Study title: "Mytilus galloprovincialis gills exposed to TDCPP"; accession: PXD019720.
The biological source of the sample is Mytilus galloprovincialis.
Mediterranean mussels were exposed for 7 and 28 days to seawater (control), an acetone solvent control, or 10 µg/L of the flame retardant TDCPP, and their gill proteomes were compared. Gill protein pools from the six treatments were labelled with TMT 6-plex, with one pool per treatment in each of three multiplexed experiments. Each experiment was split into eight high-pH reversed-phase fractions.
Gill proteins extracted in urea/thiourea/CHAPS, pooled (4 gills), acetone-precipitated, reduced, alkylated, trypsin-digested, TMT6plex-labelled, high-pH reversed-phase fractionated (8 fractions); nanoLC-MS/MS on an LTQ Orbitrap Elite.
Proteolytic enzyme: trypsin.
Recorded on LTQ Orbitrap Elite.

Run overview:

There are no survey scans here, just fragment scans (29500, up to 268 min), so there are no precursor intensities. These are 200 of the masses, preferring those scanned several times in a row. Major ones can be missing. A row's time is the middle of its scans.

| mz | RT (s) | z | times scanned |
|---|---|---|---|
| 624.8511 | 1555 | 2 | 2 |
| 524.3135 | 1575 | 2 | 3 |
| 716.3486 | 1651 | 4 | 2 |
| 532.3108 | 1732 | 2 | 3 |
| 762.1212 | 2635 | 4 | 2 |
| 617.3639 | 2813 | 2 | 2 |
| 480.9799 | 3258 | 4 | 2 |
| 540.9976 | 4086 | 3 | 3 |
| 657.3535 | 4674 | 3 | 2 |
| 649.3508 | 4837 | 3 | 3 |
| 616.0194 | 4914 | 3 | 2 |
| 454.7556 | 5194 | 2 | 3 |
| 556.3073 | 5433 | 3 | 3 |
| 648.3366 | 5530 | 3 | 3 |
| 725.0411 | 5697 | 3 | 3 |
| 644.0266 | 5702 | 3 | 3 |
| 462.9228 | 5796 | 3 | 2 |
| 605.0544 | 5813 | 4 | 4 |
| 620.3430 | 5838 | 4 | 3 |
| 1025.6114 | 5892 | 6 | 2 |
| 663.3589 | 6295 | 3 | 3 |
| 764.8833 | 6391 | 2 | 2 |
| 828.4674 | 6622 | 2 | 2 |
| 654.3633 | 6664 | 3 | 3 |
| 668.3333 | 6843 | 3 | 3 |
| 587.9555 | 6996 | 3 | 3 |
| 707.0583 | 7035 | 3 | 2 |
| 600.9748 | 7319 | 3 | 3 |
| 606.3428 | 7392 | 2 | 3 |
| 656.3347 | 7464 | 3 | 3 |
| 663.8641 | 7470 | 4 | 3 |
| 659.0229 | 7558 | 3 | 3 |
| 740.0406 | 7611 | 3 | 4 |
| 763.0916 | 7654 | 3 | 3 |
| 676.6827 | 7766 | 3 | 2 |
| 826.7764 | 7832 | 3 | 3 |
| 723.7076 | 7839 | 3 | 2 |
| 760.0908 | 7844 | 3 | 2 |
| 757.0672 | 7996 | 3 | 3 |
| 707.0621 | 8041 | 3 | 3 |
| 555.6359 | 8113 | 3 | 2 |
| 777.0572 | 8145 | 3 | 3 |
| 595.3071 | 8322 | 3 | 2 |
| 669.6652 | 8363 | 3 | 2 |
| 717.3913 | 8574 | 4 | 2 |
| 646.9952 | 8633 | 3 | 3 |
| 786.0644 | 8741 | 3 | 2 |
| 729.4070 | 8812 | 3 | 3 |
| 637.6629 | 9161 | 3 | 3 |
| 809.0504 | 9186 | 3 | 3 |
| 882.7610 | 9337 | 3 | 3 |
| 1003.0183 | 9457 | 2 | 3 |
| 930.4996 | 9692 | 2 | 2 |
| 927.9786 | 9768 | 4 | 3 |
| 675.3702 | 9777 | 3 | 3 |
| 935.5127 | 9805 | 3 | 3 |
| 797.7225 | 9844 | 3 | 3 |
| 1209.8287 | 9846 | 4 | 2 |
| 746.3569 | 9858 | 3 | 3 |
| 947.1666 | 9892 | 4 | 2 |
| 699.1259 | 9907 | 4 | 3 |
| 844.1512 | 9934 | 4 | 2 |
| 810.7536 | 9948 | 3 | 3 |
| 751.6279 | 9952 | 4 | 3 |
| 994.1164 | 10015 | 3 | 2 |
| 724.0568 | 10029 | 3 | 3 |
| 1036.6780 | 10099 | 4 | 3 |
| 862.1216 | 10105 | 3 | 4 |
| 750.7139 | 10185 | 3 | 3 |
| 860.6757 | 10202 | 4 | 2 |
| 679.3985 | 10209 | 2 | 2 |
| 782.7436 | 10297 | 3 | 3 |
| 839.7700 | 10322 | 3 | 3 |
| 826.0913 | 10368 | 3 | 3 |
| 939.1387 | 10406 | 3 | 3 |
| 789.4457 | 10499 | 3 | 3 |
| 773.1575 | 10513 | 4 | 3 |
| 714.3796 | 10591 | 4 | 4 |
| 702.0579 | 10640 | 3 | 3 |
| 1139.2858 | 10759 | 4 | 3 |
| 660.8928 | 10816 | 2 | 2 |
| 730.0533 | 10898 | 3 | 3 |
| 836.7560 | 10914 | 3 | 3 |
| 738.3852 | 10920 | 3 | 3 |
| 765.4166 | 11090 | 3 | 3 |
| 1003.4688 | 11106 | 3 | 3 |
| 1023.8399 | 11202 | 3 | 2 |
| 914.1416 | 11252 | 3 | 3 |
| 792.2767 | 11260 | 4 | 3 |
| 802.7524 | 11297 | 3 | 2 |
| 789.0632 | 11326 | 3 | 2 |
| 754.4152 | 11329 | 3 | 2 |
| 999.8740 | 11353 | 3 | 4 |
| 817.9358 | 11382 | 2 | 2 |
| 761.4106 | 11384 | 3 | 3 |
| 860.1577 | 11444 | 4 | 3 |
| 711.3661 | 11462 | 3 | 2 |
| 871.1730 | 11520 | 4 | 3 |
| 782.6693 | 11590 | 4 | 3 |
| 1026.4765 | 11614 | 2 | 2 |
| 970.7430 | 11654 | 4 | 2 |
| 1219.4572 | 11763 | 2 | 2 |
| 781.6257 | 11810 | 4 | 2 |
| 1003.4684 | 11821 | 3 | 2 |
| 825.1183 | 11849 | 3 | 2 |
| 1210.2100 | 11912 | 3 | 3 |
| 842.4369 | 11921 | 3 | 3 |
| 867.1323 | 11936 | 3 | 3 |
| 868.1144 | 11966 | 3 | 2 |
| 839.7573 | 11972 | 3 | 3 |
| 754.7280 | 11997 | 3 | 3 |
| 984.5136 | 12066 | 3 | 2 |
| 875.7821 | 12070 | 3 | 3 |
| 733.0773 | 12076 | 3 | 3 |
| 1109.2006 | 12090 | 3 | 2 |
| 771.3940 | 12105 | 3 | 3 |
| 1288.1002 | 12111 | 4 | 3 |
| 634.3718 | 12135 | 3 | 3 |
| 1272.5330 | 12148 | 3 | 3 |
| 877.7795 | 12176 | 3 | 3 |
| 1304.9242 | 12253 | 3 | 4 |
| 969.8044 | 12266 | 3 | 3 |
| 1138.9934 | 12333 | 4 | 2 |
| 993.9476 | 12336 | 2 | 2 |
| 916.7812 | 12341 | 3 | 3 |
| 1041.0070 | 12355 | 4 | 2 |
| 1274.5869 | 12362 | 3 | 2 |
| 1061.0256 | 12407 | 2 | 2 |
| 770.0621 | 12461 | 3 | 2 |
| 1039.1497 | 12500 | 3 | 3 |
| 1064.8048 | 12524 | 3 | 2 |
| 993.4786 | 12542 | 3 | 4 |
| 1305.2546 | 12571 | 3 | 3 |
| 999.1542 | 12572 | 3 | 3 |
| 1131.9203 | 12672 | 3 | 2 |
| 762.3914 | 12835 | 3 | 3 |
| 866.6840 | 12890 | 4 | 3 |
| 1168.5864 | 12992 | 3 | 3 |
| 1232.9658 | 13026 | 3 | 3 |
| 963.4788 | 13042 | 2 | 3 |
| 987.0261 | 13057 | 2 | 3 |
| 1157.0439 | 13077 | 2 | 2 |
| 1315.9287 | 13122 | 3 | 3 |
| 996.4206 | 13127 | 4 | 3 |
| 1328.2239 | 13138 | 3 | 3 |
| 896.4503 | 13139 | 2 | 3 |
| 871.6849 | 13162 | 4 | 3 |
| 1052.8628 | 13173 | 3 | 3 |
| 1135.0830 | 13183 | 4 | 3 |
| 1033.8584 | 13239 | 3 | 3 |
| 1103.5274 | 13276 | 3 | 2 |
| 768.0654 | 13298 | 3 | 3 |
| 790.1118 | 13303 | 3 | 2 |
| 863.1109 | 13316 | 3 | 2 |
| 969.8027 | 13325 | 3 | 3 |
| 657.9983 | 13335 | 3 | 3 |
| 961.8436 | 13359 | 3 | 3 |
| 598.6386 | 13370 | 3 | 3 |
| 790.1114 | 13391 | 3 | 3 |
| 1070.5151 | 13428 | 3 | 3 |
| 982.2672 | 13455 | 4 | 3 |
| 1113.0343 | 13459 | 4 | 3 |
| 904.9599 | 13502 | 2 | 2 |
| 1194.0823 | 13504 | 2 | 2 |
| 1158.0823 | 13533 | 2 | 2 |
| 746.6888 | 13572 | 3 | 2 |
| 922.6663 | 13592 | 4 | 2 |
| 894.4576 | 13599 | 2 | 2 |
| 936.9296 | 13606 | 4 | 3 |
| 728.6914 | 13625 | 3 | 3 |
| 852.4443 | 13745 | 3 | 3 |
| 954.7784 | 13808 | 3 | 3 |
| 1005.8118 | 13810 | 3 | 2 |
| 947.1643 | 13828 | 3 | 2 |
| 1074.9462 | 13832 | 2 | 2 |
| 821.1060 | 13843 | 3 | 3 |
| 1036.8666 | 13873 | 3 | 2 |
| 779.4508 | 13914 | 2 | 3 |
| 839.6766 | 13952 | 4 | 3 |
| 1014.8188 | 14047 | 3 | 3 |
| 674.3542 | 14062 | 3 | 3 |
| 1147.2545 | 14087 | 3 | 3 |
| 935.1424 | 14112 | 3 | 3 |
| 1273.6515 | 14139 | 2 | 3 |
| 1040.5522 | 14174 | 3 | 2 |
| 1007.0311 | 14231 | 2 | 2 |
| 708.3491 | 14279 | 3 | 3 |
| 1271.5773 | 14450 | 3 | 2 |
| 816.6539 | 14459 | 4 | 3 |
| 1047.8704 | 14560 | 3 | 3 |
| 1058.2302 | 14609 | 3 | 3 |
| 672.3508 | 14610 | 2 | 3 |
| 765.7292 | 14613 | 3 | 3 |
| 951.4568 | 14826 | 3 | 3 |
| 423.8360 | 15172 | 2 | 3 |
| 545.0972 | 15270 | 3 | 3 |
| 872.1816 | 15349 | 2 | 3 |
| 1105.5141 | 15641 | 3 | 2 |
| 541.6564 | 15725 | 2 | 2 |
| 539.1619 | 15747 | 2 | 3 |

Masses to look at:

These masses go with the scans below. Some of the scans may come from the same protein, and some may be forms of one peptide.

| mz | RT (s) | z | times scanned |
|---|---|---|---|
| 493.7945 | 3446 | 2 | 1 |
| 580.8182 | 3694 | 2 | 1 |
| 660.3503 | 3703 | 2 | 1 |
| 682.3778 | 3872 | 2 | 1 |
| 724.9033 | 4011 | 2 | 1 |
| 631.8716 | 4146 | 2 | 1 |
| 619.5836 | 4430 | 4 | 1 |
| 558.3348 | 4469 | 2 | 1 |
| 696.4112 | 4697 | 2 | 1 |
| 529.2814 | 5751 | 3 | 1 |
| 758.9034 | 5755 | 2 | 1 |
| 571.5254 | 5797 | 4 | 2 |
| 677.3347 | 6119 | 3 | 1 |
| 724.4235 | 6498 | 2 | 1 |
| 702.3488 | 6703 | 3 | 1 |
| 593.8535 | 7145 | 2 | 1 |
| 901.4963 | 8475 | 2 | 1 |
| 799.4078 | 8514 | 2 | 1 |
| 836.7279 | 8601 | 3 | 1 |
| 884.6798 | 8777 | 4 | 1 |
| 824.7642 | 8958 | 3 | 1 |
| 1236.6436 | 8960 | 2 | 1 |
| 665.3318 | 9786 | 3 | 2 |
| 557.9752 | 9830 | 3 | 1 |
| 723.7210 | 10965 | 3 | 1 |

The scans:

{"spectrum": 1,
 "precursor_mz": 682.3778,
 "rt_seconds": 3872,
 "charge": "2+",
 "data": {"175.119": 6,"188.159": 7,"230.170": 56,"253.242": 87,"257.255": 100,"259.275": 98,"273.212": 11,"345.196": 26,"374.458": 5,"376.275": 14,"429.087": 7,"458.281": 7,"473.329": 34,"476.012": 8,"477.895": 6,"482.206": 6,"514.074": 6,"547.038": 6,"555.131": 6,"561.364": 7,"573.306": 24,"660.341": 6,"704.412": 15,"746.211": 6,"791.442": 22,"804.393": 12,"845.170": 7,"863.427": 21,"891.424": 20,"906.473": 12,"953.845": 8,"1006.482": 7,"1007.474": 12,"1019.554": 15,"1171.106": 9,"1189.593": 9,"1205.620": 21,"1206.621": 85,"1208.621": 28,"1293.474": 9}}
Assignment: [TMT6plex]-DIDSSGSPK[TMT6plex]
Confidence: almost certain
Other possibilities: nothing close
Ions assigned:
cleaved tag: 230.170
b1: 345.196
y1: 376.275
b2: 458.281
y2: 473.329
b3: 573.306
b4: 660.341
y5: 704.412
y6: 791.442
b6: 804.393
a7: 863.427
b7: 891.424
y7: 906.473
y8: 1019.554

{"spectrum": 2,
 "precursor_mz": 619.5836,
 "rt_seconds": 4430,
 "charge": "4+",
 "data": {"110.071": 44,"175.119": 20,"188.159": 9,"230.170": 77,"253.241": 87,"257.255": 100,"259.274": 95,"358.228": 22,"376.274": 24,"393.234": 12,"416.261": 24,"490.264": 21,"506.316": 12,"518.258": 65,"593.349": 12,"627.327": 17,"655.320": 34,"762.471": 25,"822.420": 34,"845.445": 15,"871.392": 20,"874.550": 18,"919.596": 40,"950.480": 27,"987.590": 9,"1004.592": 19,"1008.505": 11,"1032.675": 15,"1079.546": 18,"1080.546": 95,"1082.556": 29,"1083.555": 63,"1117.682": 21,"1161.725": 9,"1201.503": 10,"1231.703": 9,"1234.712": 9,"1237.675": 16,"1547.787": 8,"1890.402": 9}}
Assignment: [TMT6plex]-QC[Carbamidomethyl]HTDNTDIEIGEK[TMT6plex]K[TMT6plex]
Confidence: almost certain
Other possibilities: nothing close
Ions assigned:
imm(H): 110.071
cleaved tag: 230.170
b1: 358.228
y1: 376.274
a2: 490.264
b2: 518.258
a3: 627.327
b3: 655.320
b5: 871.392
y4: 919.596
y5: 1032.675
y6: 1161.725
b8: 1201.503

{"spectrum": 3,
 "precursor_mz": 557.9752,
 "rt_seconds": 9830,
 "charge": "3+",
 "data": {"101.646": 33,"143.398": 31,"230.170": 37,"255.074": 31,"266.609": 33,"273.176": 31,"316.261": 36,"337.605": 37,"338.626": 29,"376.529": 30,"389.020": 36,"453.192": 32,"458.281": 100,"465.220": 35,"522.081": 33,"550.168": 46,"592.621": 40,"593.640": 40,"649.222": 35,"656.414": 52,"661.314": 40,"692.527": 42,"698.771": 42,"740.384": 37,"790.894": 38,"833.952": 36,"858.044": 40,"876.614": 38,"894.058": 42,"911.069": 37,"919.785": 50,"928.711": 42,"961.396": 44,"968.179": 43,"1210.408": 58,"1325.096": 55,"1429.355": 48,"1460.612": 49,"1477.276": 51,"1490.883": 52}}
Assignment: [TMT6plex]-LDVVNLQEELDR
Confidence: highly likely
Other possibilities: nothing close
Ions assigned:
cleaved tag: 230.170
b2: 458.281
b4: 656.414
y5: 661.314

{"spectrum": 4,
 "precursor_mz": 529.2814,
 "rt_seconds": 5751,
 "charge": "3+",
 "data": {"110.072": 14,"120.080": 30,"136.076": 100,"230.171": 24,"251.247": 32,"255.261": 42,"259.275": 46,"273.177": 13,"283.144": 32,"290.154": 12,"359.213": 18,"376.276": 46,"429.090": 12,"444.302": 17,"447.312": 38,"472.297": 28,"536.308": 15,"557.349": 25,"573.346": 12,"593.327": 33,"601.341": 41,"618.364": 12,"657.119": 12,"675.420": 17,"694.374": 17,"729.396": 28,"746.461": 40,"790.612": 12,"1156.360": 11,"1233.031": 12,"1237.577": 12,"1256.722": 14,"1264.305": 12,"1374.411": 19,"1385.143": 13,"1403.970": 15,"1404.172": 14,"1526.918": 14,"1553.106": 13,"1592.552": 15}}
Assignment: [TMT6plex]-ELEQYTGC[Carbamidomethyl]K[TMT6plex]
Confidence: almost certain
Other possibilities: nothing close
Ions assigned:
imm(Y): 136.076
cleaved tag: 230.171
b1: 359.213
y1: 376.276
a2: 444.302
b2: 472.297
y2: 536.308
a3: 573.346
y3: 593.327
b3: 601.341
y4: 694.374
b4: 729.396

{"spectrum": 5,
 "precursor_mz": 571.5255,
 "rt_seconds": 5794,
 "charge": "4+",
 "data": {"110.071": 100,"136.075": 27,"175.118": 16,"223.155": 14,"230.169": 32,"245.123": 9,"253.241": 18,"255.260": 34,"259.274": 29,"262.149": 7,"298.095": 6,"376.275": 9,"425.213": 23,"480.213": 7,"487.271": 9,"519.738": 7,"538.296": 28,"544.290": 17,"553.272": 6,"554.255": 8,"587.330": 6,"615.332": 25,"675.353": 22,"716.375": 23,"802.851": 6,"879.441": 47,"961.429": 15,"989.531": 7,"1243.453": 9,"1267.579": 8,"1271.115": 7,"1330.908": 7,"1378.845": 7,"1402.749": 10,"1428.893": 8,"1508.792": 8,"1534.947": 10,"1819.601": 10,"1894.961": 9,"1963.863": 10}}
Assignment: [TMT6plex]-EQGATYHC[Carbamidomethyl]FDAVHIYSR
Confidence: almost certain
Other possibilities: nothing close
Ions assigned:
imm(H): 110.071
imm(Y): 136.075
y1: 175.118
cleaved tag: 230.169
y2-NH3: 245.123
y2: 262.149
int(HC[Carbamidomethyl]): 298.095
y3: 425.213
b2: 487.271
y4: 538.296
b3: 544.290
a4: 587.330
b4: 615.332
y5: 675.353
b5: 716.375
b6: 879.441
y10: 1267.579

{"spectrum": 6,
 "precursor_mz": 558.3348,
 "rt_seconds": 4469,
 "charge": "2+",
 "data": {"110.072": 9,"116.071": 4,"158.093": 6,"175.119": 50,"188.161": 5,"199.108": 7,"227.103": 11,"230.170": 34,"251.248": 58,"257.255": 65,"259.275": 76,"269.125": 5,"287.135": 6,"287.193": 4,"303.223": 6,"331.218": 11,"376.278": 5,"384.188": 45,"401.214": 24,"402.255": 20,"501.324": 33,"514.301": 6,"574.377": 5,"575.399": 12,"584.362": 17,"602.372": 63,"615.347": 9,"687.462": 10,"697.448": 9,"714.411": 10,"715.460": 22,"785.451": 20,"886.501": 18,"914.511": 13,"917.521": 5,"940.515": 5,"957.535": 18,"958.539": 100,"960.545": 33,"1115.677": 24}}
Assignment: [TMT6plex]-TAVTIPER
Confidence: almost certain
Other possibilities: nothing close
Ions assigned:
y1-NH3: 158.093
y1: 175.119
int(PE-CO): 199.108
int(PE): 227.103
cleaved tag: 230.170
y2-NH3: 287.135
a1: 303.223
b1: 331.218
y3-NH3: 384.188
y3: 401.214
b2: 402.255
b3: 501.324
y4: 514.301
a4: 574.377
b4-H2O: 584.362
b4: 602.372
y5: 615.347
a5: 687.462
b5-H2O: 697.448
y6: 714.411
b5: 715.460
y7: 785.451

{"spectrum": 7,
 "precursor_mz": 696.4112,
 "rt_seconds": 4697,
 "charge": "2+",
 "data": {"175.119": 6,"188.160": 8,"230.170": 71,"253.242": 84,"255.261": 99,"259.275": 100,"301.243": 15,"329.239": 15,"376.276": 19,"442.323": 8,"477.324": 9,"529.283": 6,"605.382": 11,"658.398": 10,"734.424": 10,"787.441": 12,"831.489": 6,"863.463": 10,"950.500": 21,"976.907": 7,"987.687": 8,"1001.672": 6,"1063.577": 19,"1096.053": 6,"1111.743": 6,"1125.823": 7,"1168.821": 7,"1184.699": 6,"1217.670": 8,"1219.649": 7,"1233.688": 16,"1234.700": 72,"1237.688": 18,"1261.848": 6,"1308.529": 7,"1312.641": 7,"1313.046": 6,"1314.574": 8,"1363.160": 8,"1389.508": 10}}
Assignment: [TMT6plex]-VLSEEQTK[TMT6plex]
Confidence: almost certain
Other possibilities: nothing close
Ions assigned:
cleaved tag: 230.170
a1: 301.243
b1: 329.239
y1: 376.276
b2: 442.323
y2: 477.324
y3: 605.382
b4: 658.398
y4: 734.424
b5: 787.441
y5: 863.463
y6: 950.500
y7: 1063.577

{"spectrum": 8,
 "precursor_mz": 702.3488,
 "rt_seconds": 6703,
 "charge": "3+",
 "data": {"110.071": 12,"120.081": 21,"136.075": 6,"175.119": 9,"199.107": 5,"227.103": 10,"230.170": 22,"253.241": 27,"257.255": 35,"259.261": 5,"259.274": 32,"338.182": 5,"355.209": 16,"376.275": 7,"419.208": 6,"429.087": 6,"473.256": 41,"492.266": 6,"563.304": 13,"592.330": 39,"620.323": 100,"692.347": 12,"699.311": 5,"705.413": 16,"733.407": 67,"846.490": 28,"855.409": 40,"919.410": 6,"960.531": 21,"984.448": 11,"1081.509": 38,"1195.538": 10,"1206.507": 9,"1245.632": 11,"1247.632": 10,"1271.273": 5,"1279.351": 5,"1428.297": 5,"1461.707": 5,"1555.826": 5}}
Assignment: [TMT6plex]-ENFIINPEYEAHPM[Oxidation]R
Confidence: almost certain
Other possibilities: nothing close
Ions assigned:
imm(H): 110.071
imm(F): 120.081
imm(Y): 136.075
y1: 175.119
int(PE-CO): 199.107
int(PE): 227.103
cleaved tag: 230.170
y3-CH4SO: 355.209
y3: 419.208
b2: 473.256
y4-CH4SO: 492.266
y5-CH4SO: 563.304
a3: 592.330
b3: 620.323
y6-CH4SO: 692.347
a4: 705.413
b4: 733.407
b5: 846.490
y7-CH4SO: 855.409
y7: 919.410
b6: 960.531
y8-CH4SO: 984.448
y9-CH4SO: 1081.509
b10-NH3: 1461.707

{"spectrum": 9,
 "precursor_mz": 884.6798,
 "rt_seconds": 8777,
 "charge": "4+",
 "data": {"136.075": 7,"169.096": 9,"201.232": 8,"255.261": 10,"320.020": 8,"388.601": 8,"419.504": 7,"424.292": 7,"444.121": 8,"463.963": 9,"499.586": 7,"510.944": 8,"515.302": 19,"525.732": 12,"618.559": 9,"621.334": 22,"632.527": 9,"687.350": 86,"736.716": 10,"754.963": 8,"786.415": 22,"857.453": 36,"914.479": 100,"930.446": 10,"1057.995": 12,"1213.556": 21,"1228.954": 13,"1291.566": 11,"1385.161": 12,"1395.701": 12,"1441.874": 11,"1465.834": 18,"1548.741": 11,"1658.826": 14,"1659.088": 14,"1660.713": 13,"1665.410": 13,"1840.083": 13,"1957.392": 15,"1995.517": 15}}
Assignment: [TMT6plex]-GLDGDVAGPPPAEPEGLDYSRPWHGDFVEAR
Confidence: highly likely
Other possibilities: nothing close
Ions assigned:
imm(Y): 136.075
int(PA): 169.096
b3: 515.302
y5: 621.334
b5: 687.350
b6: 786.415
b7: 857.453
b8: 914.479
y8: 930.446
y10: 1213.556

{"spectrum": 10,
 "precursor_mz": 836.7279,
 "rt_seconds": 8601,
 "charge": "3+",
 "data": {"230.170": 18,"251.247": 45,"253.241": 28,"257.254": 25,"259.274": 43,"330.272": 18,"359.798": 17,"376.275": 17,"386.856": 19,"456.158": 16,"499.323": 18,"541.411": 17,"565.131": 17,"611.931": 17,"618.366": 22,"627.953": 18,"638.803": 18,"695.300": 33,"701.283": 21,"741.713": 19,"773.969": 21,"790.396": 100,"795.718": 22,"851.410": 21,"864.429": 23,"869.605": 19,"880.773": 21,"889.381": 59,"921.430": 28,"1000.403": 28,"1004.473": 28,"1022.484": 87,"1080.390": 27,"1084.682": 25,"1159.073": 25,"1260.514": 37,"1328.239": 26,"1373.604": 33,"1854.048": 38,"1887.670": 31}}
Assignment: [TMT6plex]-TLC[Carbamidomethyl]EGMTLLNEQGHEDFER
Confidence: highly likely
Other possibilities: nothing close
Ions assigned:
cleaved tag: 230.170
y5: 695.300
b5: 790.396
y7: 889.381
b6: 921.430
y8-NH3: 1000.403
b7-H2O: 1004.473
b7: 1022.484
y10: 1260.514
y11: 1373.604

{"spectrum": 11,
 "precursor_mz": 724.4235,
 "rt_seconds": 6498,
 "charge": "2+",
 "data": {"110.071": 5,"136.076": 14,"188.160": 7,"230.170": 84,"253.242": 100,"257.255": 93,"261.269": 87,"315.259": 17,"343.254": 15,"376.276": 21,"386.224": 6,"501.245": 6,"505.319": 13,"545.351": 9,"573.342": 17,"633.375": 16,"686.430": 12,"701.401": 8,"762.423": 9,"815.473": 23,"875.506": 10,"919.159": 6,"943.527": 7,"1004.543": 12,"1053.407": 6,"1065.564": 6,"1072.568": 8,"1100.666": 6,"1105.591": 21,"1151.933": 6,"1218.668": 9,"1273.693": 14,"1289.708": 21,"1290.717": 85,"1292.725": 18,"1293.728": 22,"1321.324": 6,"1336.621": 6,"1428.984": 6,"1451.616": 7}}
Assignment: [TMT6plex]-ITELEQEK[TMT6plex]
Confidence: almost certain
Other possibilities: nothing close
Ions assigned:
cleaved tag: 230.170
a1: 315.259
b1: 343.254
y1: 376.276
y2: 505.319
a3: 545.351
b3: 573.342
y3: 633.375
b4: 686.430
y4: 762.423
b5: 815.473
y5: 875.506
b6: 943.527
y6: 1004.543
b7: 1072.568
y7: 1105.591

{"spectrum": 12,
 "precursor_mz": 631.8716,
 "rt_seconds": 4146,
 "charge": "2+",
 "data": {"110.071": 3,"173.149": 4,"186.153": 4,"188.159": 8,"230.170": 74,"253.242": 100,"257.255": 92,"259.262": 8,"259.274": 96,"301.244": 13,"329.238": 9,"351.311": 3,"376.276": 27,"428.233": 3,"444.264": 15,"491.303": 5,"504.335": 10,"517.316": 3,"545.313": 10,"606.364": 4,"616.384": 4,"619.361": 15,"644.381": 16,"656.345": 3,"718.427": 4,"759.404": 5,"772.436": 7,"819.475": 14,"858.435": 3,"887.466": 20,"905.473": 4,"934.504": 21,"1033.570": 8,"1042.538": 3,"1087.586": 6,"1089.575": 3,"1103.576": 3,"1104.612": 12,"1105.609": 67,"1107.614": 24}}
Assignment: [TMT6plex]-VDTVQDK[TMT6plex]
Confidence: almost certain
Other possibilities: nothing close
Ions assigned:
cleaved tag: 230.170
a1: 301.244
b1: 329.238
y1: 376.276
b2: 444.264
y2: 491.303
a3: 517.316
b3: 545.313
a4: 616.384
y3: 619.361
b4: 644.381
y4: 718.427
b5: 772.436
y5: 819.475
b6: 887.466
y6: 934.504

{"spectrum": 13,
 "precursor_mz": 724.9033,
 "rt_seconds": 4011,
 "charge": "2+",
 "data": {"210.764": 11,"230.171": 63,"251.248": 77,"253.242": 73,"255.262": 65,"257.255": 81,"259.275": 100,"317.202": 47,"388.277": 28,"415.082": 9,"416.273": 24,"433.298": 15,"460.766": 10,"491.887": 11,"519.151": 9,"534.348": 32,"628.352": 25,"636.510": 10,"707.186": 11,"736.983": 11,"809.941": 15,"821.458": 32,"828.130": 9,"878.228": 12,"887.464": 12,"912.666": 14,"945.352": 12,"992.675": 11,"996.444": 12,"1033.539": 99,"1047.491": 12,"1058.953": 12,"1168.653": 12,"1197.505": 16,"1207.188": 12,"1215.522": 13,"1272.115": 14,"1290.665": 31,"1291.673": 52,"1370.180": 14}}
Assignment: [TMT6plex]-SVPDGTETGK[TMT6plex]
Confidence: almost certain
Other possibilities: nothing close
Ions assigned:
cleaved tag: 230.171
b1: 317.202
a2: 388.277
b2: 416.273
y2: 433.298
y3: 534.348
b4: 628.352
y6: 821.458
y8: 1033.539

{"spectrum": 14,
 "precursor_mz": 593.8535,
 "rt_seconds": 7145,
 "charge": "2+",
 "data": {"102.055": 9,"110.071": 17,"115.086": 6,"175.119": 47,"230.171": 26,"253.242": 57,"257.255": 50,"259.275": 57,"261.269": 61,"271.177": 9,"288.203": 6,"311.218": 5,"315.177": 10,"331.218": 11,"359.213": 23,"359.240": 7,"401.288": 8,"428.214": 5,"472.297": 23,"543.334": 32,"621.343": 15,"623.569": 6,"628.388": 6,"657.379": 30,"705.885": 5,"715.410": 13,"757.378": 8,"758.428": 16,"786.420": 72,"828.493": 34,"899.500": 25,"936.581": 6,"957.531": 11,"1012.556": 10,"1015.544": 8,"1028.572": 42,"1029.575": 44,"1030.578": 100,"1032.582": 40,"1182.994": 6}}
Assignment: [TMT6plex]-ELANELLR
Confidence: almost certain
Other possibilities: nothing close
Ions assigned:
imm(E): 102.055
y1: 175.119
cleaved tag: 230.171
y2-NH3: 271.177
y2: 288.203
a1: 331.218
b1: 359.213
y3: 401.288
int(LANE): 428.214
b2: 472.297
b3: 543.334
b4: 657.379
y6: 715.410
a5: 758.428
b5: 786.420
y7: 828.493
b6: 899.500

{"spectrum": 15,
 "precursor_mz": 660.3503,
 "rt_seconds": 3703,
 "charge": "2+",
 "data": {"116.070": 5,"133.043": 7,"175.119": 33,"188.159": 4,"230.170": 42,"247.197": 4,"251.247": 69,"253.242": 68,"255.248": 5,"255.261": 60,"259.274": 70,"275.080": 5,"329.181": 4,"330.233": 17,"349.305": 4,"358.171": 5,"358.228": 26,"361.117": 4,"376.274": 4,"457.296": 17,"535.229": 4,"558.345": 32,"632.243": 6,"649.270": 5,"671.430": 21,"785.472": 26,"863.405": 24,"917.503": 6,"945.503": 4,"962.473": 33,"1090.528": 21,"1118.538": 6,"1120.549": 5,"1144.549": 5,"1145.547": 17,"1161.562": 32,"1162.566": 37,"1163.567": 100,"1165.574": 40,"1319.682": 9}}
Assignment: [TMT6plex]-QVTINC[Carbamidomethyl]AER
Confidence: almost certain
Other possibilities: nothing close
Ions assigned:
imm(C(cam)): 133.043
y1: 175.119
cleaved tag: 230.170
int(TIN): 329.181
a1: 330.233
y3-NH3: 358.171
b1: 358.228
int(C[Carbamidomethyl]AE): 361.117
b2: 457.296
y4: 535.229
b3: 558.345
y5-NH3: 632.243
y5: 649.270
b4: 671.430
b5: 785.472
y7: 863.405
a6: 917.503
b6: 945.503
y8: 962.473

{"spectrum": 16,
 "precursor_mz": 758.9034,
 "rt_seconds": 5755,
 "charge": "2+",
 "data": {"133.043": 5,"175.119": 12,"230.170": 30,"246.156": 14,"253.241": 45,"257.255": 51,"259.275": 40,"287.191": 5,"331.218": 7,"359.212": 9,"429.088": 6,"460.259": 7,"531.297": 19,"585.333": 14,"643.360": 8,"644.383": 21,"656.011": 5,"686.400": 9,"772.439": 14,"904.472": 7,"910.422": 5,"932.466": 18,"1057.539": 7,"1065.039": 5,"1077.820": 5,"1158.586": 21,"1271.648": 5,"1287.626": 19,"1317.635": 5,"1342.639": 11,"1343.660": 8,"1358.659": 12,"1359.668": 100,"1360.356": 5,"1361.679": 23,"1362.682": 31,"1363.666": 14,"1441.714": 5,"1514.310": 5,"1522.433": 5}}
Assignment: [TMT6plex]-ETALQC[Carbamidomethyl]PLEAR
Confidence: almost certain
Other possibilities: nothing close
Ions assigned:
imm(C(cam)): 133.043
y1: 175.119
cleaved tag: 230.170
y2: 246.156
a1: 331.218
b1: 359.212
b2: 460.259
b3: 531.297
y5: 585.333
b4: 644.383
b5: 772.439
a6: 904.472
b6: 932.466
y9: 1057.539
y10: 1158.586
b9: 1271.648

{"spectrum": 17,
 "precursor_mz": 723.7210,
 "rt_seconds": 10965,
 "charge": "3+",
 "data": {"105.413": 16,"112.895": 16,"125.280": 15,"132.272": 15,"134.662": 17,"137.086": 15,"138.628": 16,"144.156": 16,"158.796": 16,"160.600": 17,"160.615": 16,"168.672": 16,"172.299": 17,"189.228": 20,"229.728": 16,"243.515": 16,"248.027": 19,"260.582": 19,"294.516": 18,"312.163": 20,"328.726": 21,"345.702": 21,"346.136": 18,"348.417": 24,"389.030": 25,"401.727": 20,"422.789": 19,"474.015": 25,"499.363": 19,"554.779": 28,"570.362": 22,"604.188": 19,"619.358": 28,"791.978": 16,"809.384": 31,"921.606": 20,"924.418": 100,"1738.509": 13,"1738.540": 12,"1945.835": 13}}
Assignment: [TMT6plex]-TYDAEDPVVAFINEK[TMT6plex]
Confidence: about even
Other possibilities: nothing close
Ions assigned:
y3: 619.358
b5: 809.384
b6: 924.418

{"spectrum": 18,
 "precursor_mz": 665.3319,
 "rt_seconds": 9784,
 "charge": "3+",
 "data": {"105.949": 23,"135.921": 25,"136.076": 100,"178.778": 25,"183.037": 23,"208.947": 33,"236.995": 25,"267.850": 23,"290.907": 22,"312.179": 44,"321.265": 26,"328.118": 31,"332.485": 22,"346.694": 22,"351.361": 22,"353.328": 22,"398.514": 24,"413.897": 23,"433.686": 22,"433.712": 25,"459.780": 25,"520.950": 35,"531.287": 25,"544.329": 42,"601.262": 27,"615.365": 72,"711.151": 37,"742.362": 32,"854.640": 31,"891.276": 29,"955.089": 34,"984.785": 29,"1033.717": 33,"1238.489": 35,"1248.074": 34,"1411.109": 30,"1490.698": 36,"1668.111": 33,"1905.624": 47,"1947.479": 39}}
Assignment: [TMT6plex]-SINAYVDLFDEADHR
Confidence: less likely
Other possibilities: nothing close
Ions assigned:
imm(Y): 136.076
y2: 312.179
b3: 544.329
b4: 615.365

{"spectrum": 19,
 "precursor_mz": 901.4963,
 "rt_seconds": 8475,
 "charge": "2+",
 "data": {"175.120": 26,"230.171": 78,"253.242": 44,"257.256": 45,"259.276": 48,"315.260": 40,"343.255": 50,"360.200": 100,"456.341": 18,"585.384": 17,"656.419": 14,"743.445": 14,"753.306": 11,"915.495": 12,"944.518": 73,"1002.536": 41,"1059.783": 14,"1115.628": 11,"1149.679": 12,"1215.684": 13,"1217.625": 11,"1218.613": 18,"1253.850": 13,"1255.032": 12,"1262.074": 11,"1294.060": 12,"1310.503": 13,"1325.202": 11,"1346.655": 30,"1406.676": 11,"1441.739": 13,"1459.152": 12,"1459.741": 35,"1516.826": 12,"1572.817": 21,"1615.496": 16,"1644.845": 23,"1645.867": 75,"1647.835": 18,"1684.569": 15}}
Assignment: [TMT6plex]-LIEASDGSIVIDGQR
Confidence: almost certain
Other possibilities: nothing close
Ions assigned:
y1: 175.120
cleaved tag: 230.171
a1: 315.260
b1: 343.255
y3: 360.200
b2: 456.341
b3: 585.384
b4: 656.419
b5: 743.445
b7: 915.495
y9: 944.518
b8: 1002.536
b9: 1115.628
y12: 1217.625
y13: 1346.655
y14-H2O: 1441.739
y14: 1459.741

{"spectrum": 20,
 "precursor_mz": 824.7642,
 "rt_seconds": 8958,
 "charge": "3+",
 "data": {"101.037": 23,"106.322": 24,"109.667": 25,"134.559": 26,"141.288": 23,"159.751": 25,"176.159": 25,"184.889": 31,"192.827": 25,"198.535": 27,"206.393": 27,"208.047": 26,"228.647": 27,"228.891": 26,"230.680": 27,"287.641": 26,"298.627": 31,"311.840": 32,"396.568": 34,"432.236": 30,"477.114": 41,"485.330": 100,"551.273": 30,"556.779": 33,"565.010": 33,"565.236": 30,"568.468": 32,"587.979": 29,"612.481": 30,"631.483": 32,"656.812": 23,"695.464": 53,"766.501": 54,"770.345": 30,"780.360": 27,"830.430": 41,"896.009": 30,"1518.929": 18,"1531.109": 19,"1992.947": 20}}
Assignment: [TMT6plex]-GVVPLAGTDGESTTQGLDGLAER
Confidence: about even
Other possibilities: nothing close
Ions assigned:
b3: 485.330
b5: 695.464
b6: 766.501
y8: 830.430

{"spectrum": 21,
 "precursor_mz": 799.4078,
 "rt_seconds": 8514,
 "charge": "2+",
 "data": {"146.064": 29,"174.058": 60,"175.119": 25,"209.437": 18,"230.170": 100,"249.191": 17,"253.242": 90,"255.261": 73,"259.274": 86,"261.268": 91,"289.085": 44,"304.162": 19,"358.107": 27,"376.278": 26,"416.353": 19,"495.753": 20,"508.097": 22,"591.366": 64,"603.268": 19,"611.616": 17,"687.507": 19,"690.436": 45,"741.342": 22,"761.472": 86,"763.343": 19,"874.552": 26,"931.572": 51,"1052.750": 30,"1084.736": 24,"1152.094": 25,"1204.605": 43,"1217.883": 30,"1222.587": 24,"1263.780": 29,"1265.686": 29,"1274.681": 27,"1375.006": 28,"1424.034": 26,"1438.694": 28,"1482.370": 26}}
Assignment: [Acetyl]-MDSQYGIAVTNK[TMT6plex]
Confidence: almost certain
Other possibilities: nothing close
Ions assigned:
a1: 146.064
b1: 174.058
cleaved tag: 230.170
b2: 289.085
b3-H2O: 358.107
y1: 376.278
y3: 591.366
y4: 690.436
y5: 761.472
y6: 874.552
y7: 931.572

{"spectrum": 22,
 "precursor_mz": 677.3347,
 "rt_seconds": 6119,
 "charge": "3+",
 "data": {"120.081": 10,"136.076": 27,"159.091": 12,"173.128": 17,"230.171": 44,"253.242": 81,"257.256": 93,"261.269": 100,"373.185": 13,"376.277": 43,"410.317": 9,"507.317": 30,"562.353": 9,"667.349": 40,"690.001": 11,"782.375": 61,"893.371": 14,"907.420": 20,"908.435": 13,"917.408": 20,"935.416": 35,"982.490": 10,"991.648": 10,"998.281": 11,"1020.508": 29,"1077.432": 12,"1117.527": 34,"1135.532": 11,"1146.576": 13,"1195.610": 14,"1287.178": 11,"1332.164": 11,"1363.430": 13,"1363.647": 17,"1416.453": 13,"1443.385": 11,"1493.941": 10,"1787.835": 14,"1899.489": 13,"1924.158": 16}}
Assignment: ESRPAGYSSLSIDC[Carbamidomethyl]MK[TMT6plex]
Confidence: almost certain
Other possibilities: nothing close
Ions assigned:
imm(Y): 136.076
cleaved tag: 230.171
b3: 373.185
y1: 376.277
y2: 507.317
y3: 667.349
y4: 782.375
b9-H2O: 917.408
b9: 935.416
y6: 982.490
b11-H2O: 1117.527
b11: 1135.532
b13: 1363.647

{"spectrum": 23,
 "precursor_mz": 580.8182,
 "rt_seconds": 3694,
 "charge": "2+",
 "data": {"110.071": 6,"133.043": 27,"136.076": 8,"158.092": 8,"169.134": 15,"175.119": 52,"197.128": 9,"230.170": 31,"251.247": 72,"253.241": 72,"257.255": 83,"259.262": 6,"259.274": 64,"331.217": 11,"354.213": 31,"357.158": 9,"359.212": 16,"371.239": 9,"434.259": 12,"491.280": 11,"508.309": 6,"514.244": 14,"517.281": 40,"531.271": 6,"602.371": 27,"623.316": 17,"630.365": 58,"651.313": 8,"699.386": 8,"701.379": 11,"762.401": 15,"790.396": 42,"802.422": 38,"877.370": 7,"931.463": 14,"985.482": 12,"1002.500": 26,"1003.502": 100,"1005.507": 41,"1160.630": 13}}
Assignment: [TMT6plex]-ETGIC[Carbamidomethyl]PVR
Confidence: almost certain
Other possibilities: nothing close
Ions assigned:
imm(C(cam)): 133.043
y1-NH3: 158.092
y1: 175.119
cleaved tag: 230.170
a1: 331.217
y3-NH3: 354.213
int(C[Carbamidomethyl]PV): 357.158
b1: 359.212
y3: 371.239
y4-NH3: 514.244
b3: 517.281
y4: 531.271
a4: 602.371
b4: 630.365
y6: 701.379
a5: 762.401
b5: 790.396
y7: 802.422
precursor: 1160.630

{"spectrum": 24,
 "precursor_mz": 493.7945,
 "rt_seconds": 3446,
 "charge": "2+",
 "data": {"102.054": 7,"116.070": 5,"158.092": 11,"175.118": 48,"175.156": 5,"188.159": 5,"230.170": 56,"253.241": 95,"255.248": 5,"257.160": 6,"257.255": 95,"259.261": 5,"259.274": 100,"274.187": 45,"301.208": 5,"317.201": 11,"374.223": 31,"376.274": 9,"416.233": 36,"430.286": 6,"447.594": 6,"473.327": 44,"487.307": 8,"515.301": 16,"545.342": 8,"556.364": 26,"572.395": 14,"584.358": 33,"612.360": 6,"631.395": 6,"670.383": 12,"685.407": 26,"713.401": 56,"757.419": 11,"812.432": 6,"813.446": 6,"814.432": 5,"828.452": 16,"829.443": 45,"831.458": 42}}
Assignment: [TMT6plex]-SGPIEVR
Confidence: more likely than not
Other possibilities: nothing close
Ions assigned:
imm(E): 102.054
y1-NH3: 158.092
y1: 175.118
cleaved tag: 230.170
y2-NH3: 257.160
y2: 274.187
b1: 317.201
b2: 374.223
a4: 556.364
b4: 584.358
y6: 670.383
a5: 685.407
b5: 713.401

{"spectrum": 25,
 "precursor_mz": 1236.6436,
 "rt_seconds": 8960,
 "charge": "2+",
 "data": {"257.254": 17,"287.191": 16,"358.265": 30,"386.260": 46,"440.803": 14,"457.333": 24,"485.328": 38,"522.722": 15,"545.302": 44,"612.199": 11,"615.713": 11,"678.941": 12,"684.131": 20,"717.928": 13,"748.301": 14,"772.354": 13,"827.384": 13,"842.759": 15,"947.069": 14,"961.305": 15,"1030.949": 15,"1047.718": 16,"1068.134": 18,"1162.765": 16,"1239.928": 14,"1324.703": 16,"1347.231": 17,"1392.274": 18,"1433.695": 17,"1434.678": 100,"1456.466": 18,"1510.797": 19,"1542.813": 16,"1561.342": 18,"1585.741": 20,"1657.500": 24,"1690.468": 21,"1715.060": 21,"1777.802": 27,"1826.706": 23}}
Assignment: [TMT6plex]-GVVPLAGTDGESTTQGLDGLAER
Confidence: highly likely
Other possibilities: nothing close
Ions assigned:
b1: 287.191
a2: 358.265
b2: 386.260
a3: 457.333
b3: 485.328
y5: 545.302
y14: 1433.695
y18: 1777.802

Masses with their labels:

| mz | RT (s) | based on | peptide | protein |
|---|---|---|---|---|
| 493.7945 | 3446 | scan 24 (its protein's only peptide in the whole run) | [TMT6plex]-SGPIEVR (uncertain) | Fucose mutarotase (A0A8B6E3F6), if the peptide is right (rests on one peptide) |
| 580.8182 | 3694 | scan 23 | [TMT6plex]-ETGIC[Carbamidomethyl]PVR | Dynein light intermediate chain, axonemal (A0A8B6HSL7) |
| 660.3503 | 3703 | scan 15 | [TMT6plex]-QVTINC[Carbamidomethyl]AER | Dynein light intermediate chain, axonemal (A0A8B6HSL7) |
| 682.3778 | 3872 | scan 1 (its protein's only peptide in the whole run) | [TMT6plex]-DIDSSGSPK[TMT6plex] | DNA topoisomerase 2 (A0A8B6FY98) (rests on one peptide) |
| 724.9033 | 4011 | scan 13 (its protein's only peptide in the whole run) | [TMT6plex]-SVPDGTETGK[TMT6plex] | Phosphotransferase (A0A8B6EG96) (rests on one peptide) |
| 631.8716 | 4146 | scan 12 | [TMT6plex]-VDTVQDK[TMT6plex] | Radial spoke head protein 4A (A0A8B6FT60) |
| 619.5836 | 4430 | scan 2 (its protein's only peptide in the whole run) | [TMT6plex]-QC[Carbamidomethyl]HTDNTDIEIGEK[TMT6plex]K[TMT6plex] | Nucleolin (A0A8B6CDF0) (rests on one peptide) |
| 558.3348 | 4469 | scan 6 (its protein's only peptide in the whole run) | [TMT6plex]-TAVTIPER | Uncharacterized protein (A0A8B6GBU1) (rests on one peptide) |
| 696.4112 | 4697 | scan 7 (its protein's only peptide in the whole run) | [TMT6plex]-VLSEEQTK[TMT6plex] | Ciliary-associated calcium-binding coiled-coil protein 1 (A0A8B6GRP7) (rests on one peptide) |
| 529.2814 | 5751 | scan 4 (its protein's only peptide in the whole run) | [TMT6plex]-ELEQYTGC[Carbamidomethyl]K[TMT6plex] | Protein quaking (A0A8B6EVJ5) (rests on one peptide) |
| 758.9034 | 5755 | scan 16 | [TMT6plex]-ETALQC[Carbamidomethyl]PLEAR | VWFA domain-containing protein (A0A8B6FVB6) |
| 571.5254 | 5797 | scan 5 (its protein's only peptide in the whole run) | [TMT6plex]-EQGATYHC[Carbamidomethyl]FDAVHIYSR | Uncharacterized protein (A0A8B6DVH4) (rests on one peptide) |
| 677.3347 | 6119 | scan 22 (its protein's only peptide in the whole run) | ESRPAGYSSLSIDC[Carbamidomethyl]MK[TMT6plex] | WSC domain-containing protein (A0A8B6FL04) (rests on one peptide) |
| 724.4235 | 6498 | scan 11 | [TMT6plex]-ITELEQEK[TMT6plex] | Dynein light intermediate chain, axonemal (A0A8B6HSL7) |
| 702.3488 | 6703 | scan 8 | [TMT6plex]-ENFIINPEYEAHPM[Oxidation]R | Radial spoke head protein 4A (A0A8B6FT60) |
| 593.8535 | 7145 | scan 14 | [TMT6plex]-ELANELLR | Dynein axonemal heavy chain 7 (A0A8B6FCI2) |
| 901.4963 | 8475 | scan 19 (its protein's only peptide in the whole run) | [TMT6plex]-LIEASDGSIVIDGQR | ABC-type glutathione-S-conjugate transporter (A0A8B6BQI9) (rests on one peptide) |
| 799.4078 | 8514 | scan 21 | [Acetyl]-MDSQYGIAVTNK[TMT6plex] | Plasminogen activator inhibitor 1 RNA-binding protein (A0A8B6ER32) |
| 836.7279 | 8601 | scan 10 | [TMT6plex]-TLC[Carbamidomethyl]EGMTLLNEQGHEDFER | Dynein axonemal heavy chain 7 (A0A8B6FCI2) |
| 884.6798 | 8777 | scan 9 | [TMT6plex]-GLDGDVAGPPPAEPEGLDYSRPWHGDFVEAR | Dynein axonemal heavy chain 7 (A0A8B6FCI2) |
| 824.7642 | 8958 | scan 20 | [TMT6plex]-GVVPLAGTDGESTTQGLDGLAER (uncertain) | fructose-bisphosphate aldolase (G5D8W3), if the peptide is right |
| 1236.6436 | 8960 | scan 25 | [TMT6plex]-GVVPLAGTDGESTTQGLDGLAER | fructose-bisphosphate aldolase (G5D8W3) |
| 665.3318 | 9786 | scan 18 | [TMT6plex]-SINAYVDLFDEADHR (only a guess) | Dynein axonemal heavy chain 7 (A0A8B6FCI2), if the peptide is right |
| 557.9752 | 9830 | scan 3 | [TMT6plex]-LDVVNLQEELDR | Dynein light intermediate chain, axonemal (A0A8B6HSL7) |
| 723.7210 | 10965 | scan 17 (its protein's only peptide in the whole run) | [TMT6plex]-TYDAEDPVVAFINEK[TMT6plex] (only a guess) | Annexin (A0A8B6CIM9), if the peptide is right (rests on one peptide) |

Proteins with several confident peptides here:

- Scans 3, 11, 15 and 23: 4 peptides of Dynein light intermediate chain, axonemal (MGAL_10B056931, A0A8B6HSL7). These scans cover residues 96-107, 116-123, 137-145 and 192-199 of its 258 residues.
- Scans 8 and 12: 2 peptides of Radial spoke head protein 4A (MGAL_10B056313, A0A8B6FT60). These scans cover residues 76-82 and 333-347 of its 528 residues.
- Scans 9, 10 and 14: 3 peptides of Dynein axonemal heavy chain 7 (MGAL_10B016039, A0A8B6FCI2). These scans cover residues 194-224, 513-520 and 1608-1626 of its 4006 residues. Scan 18 may belong here too.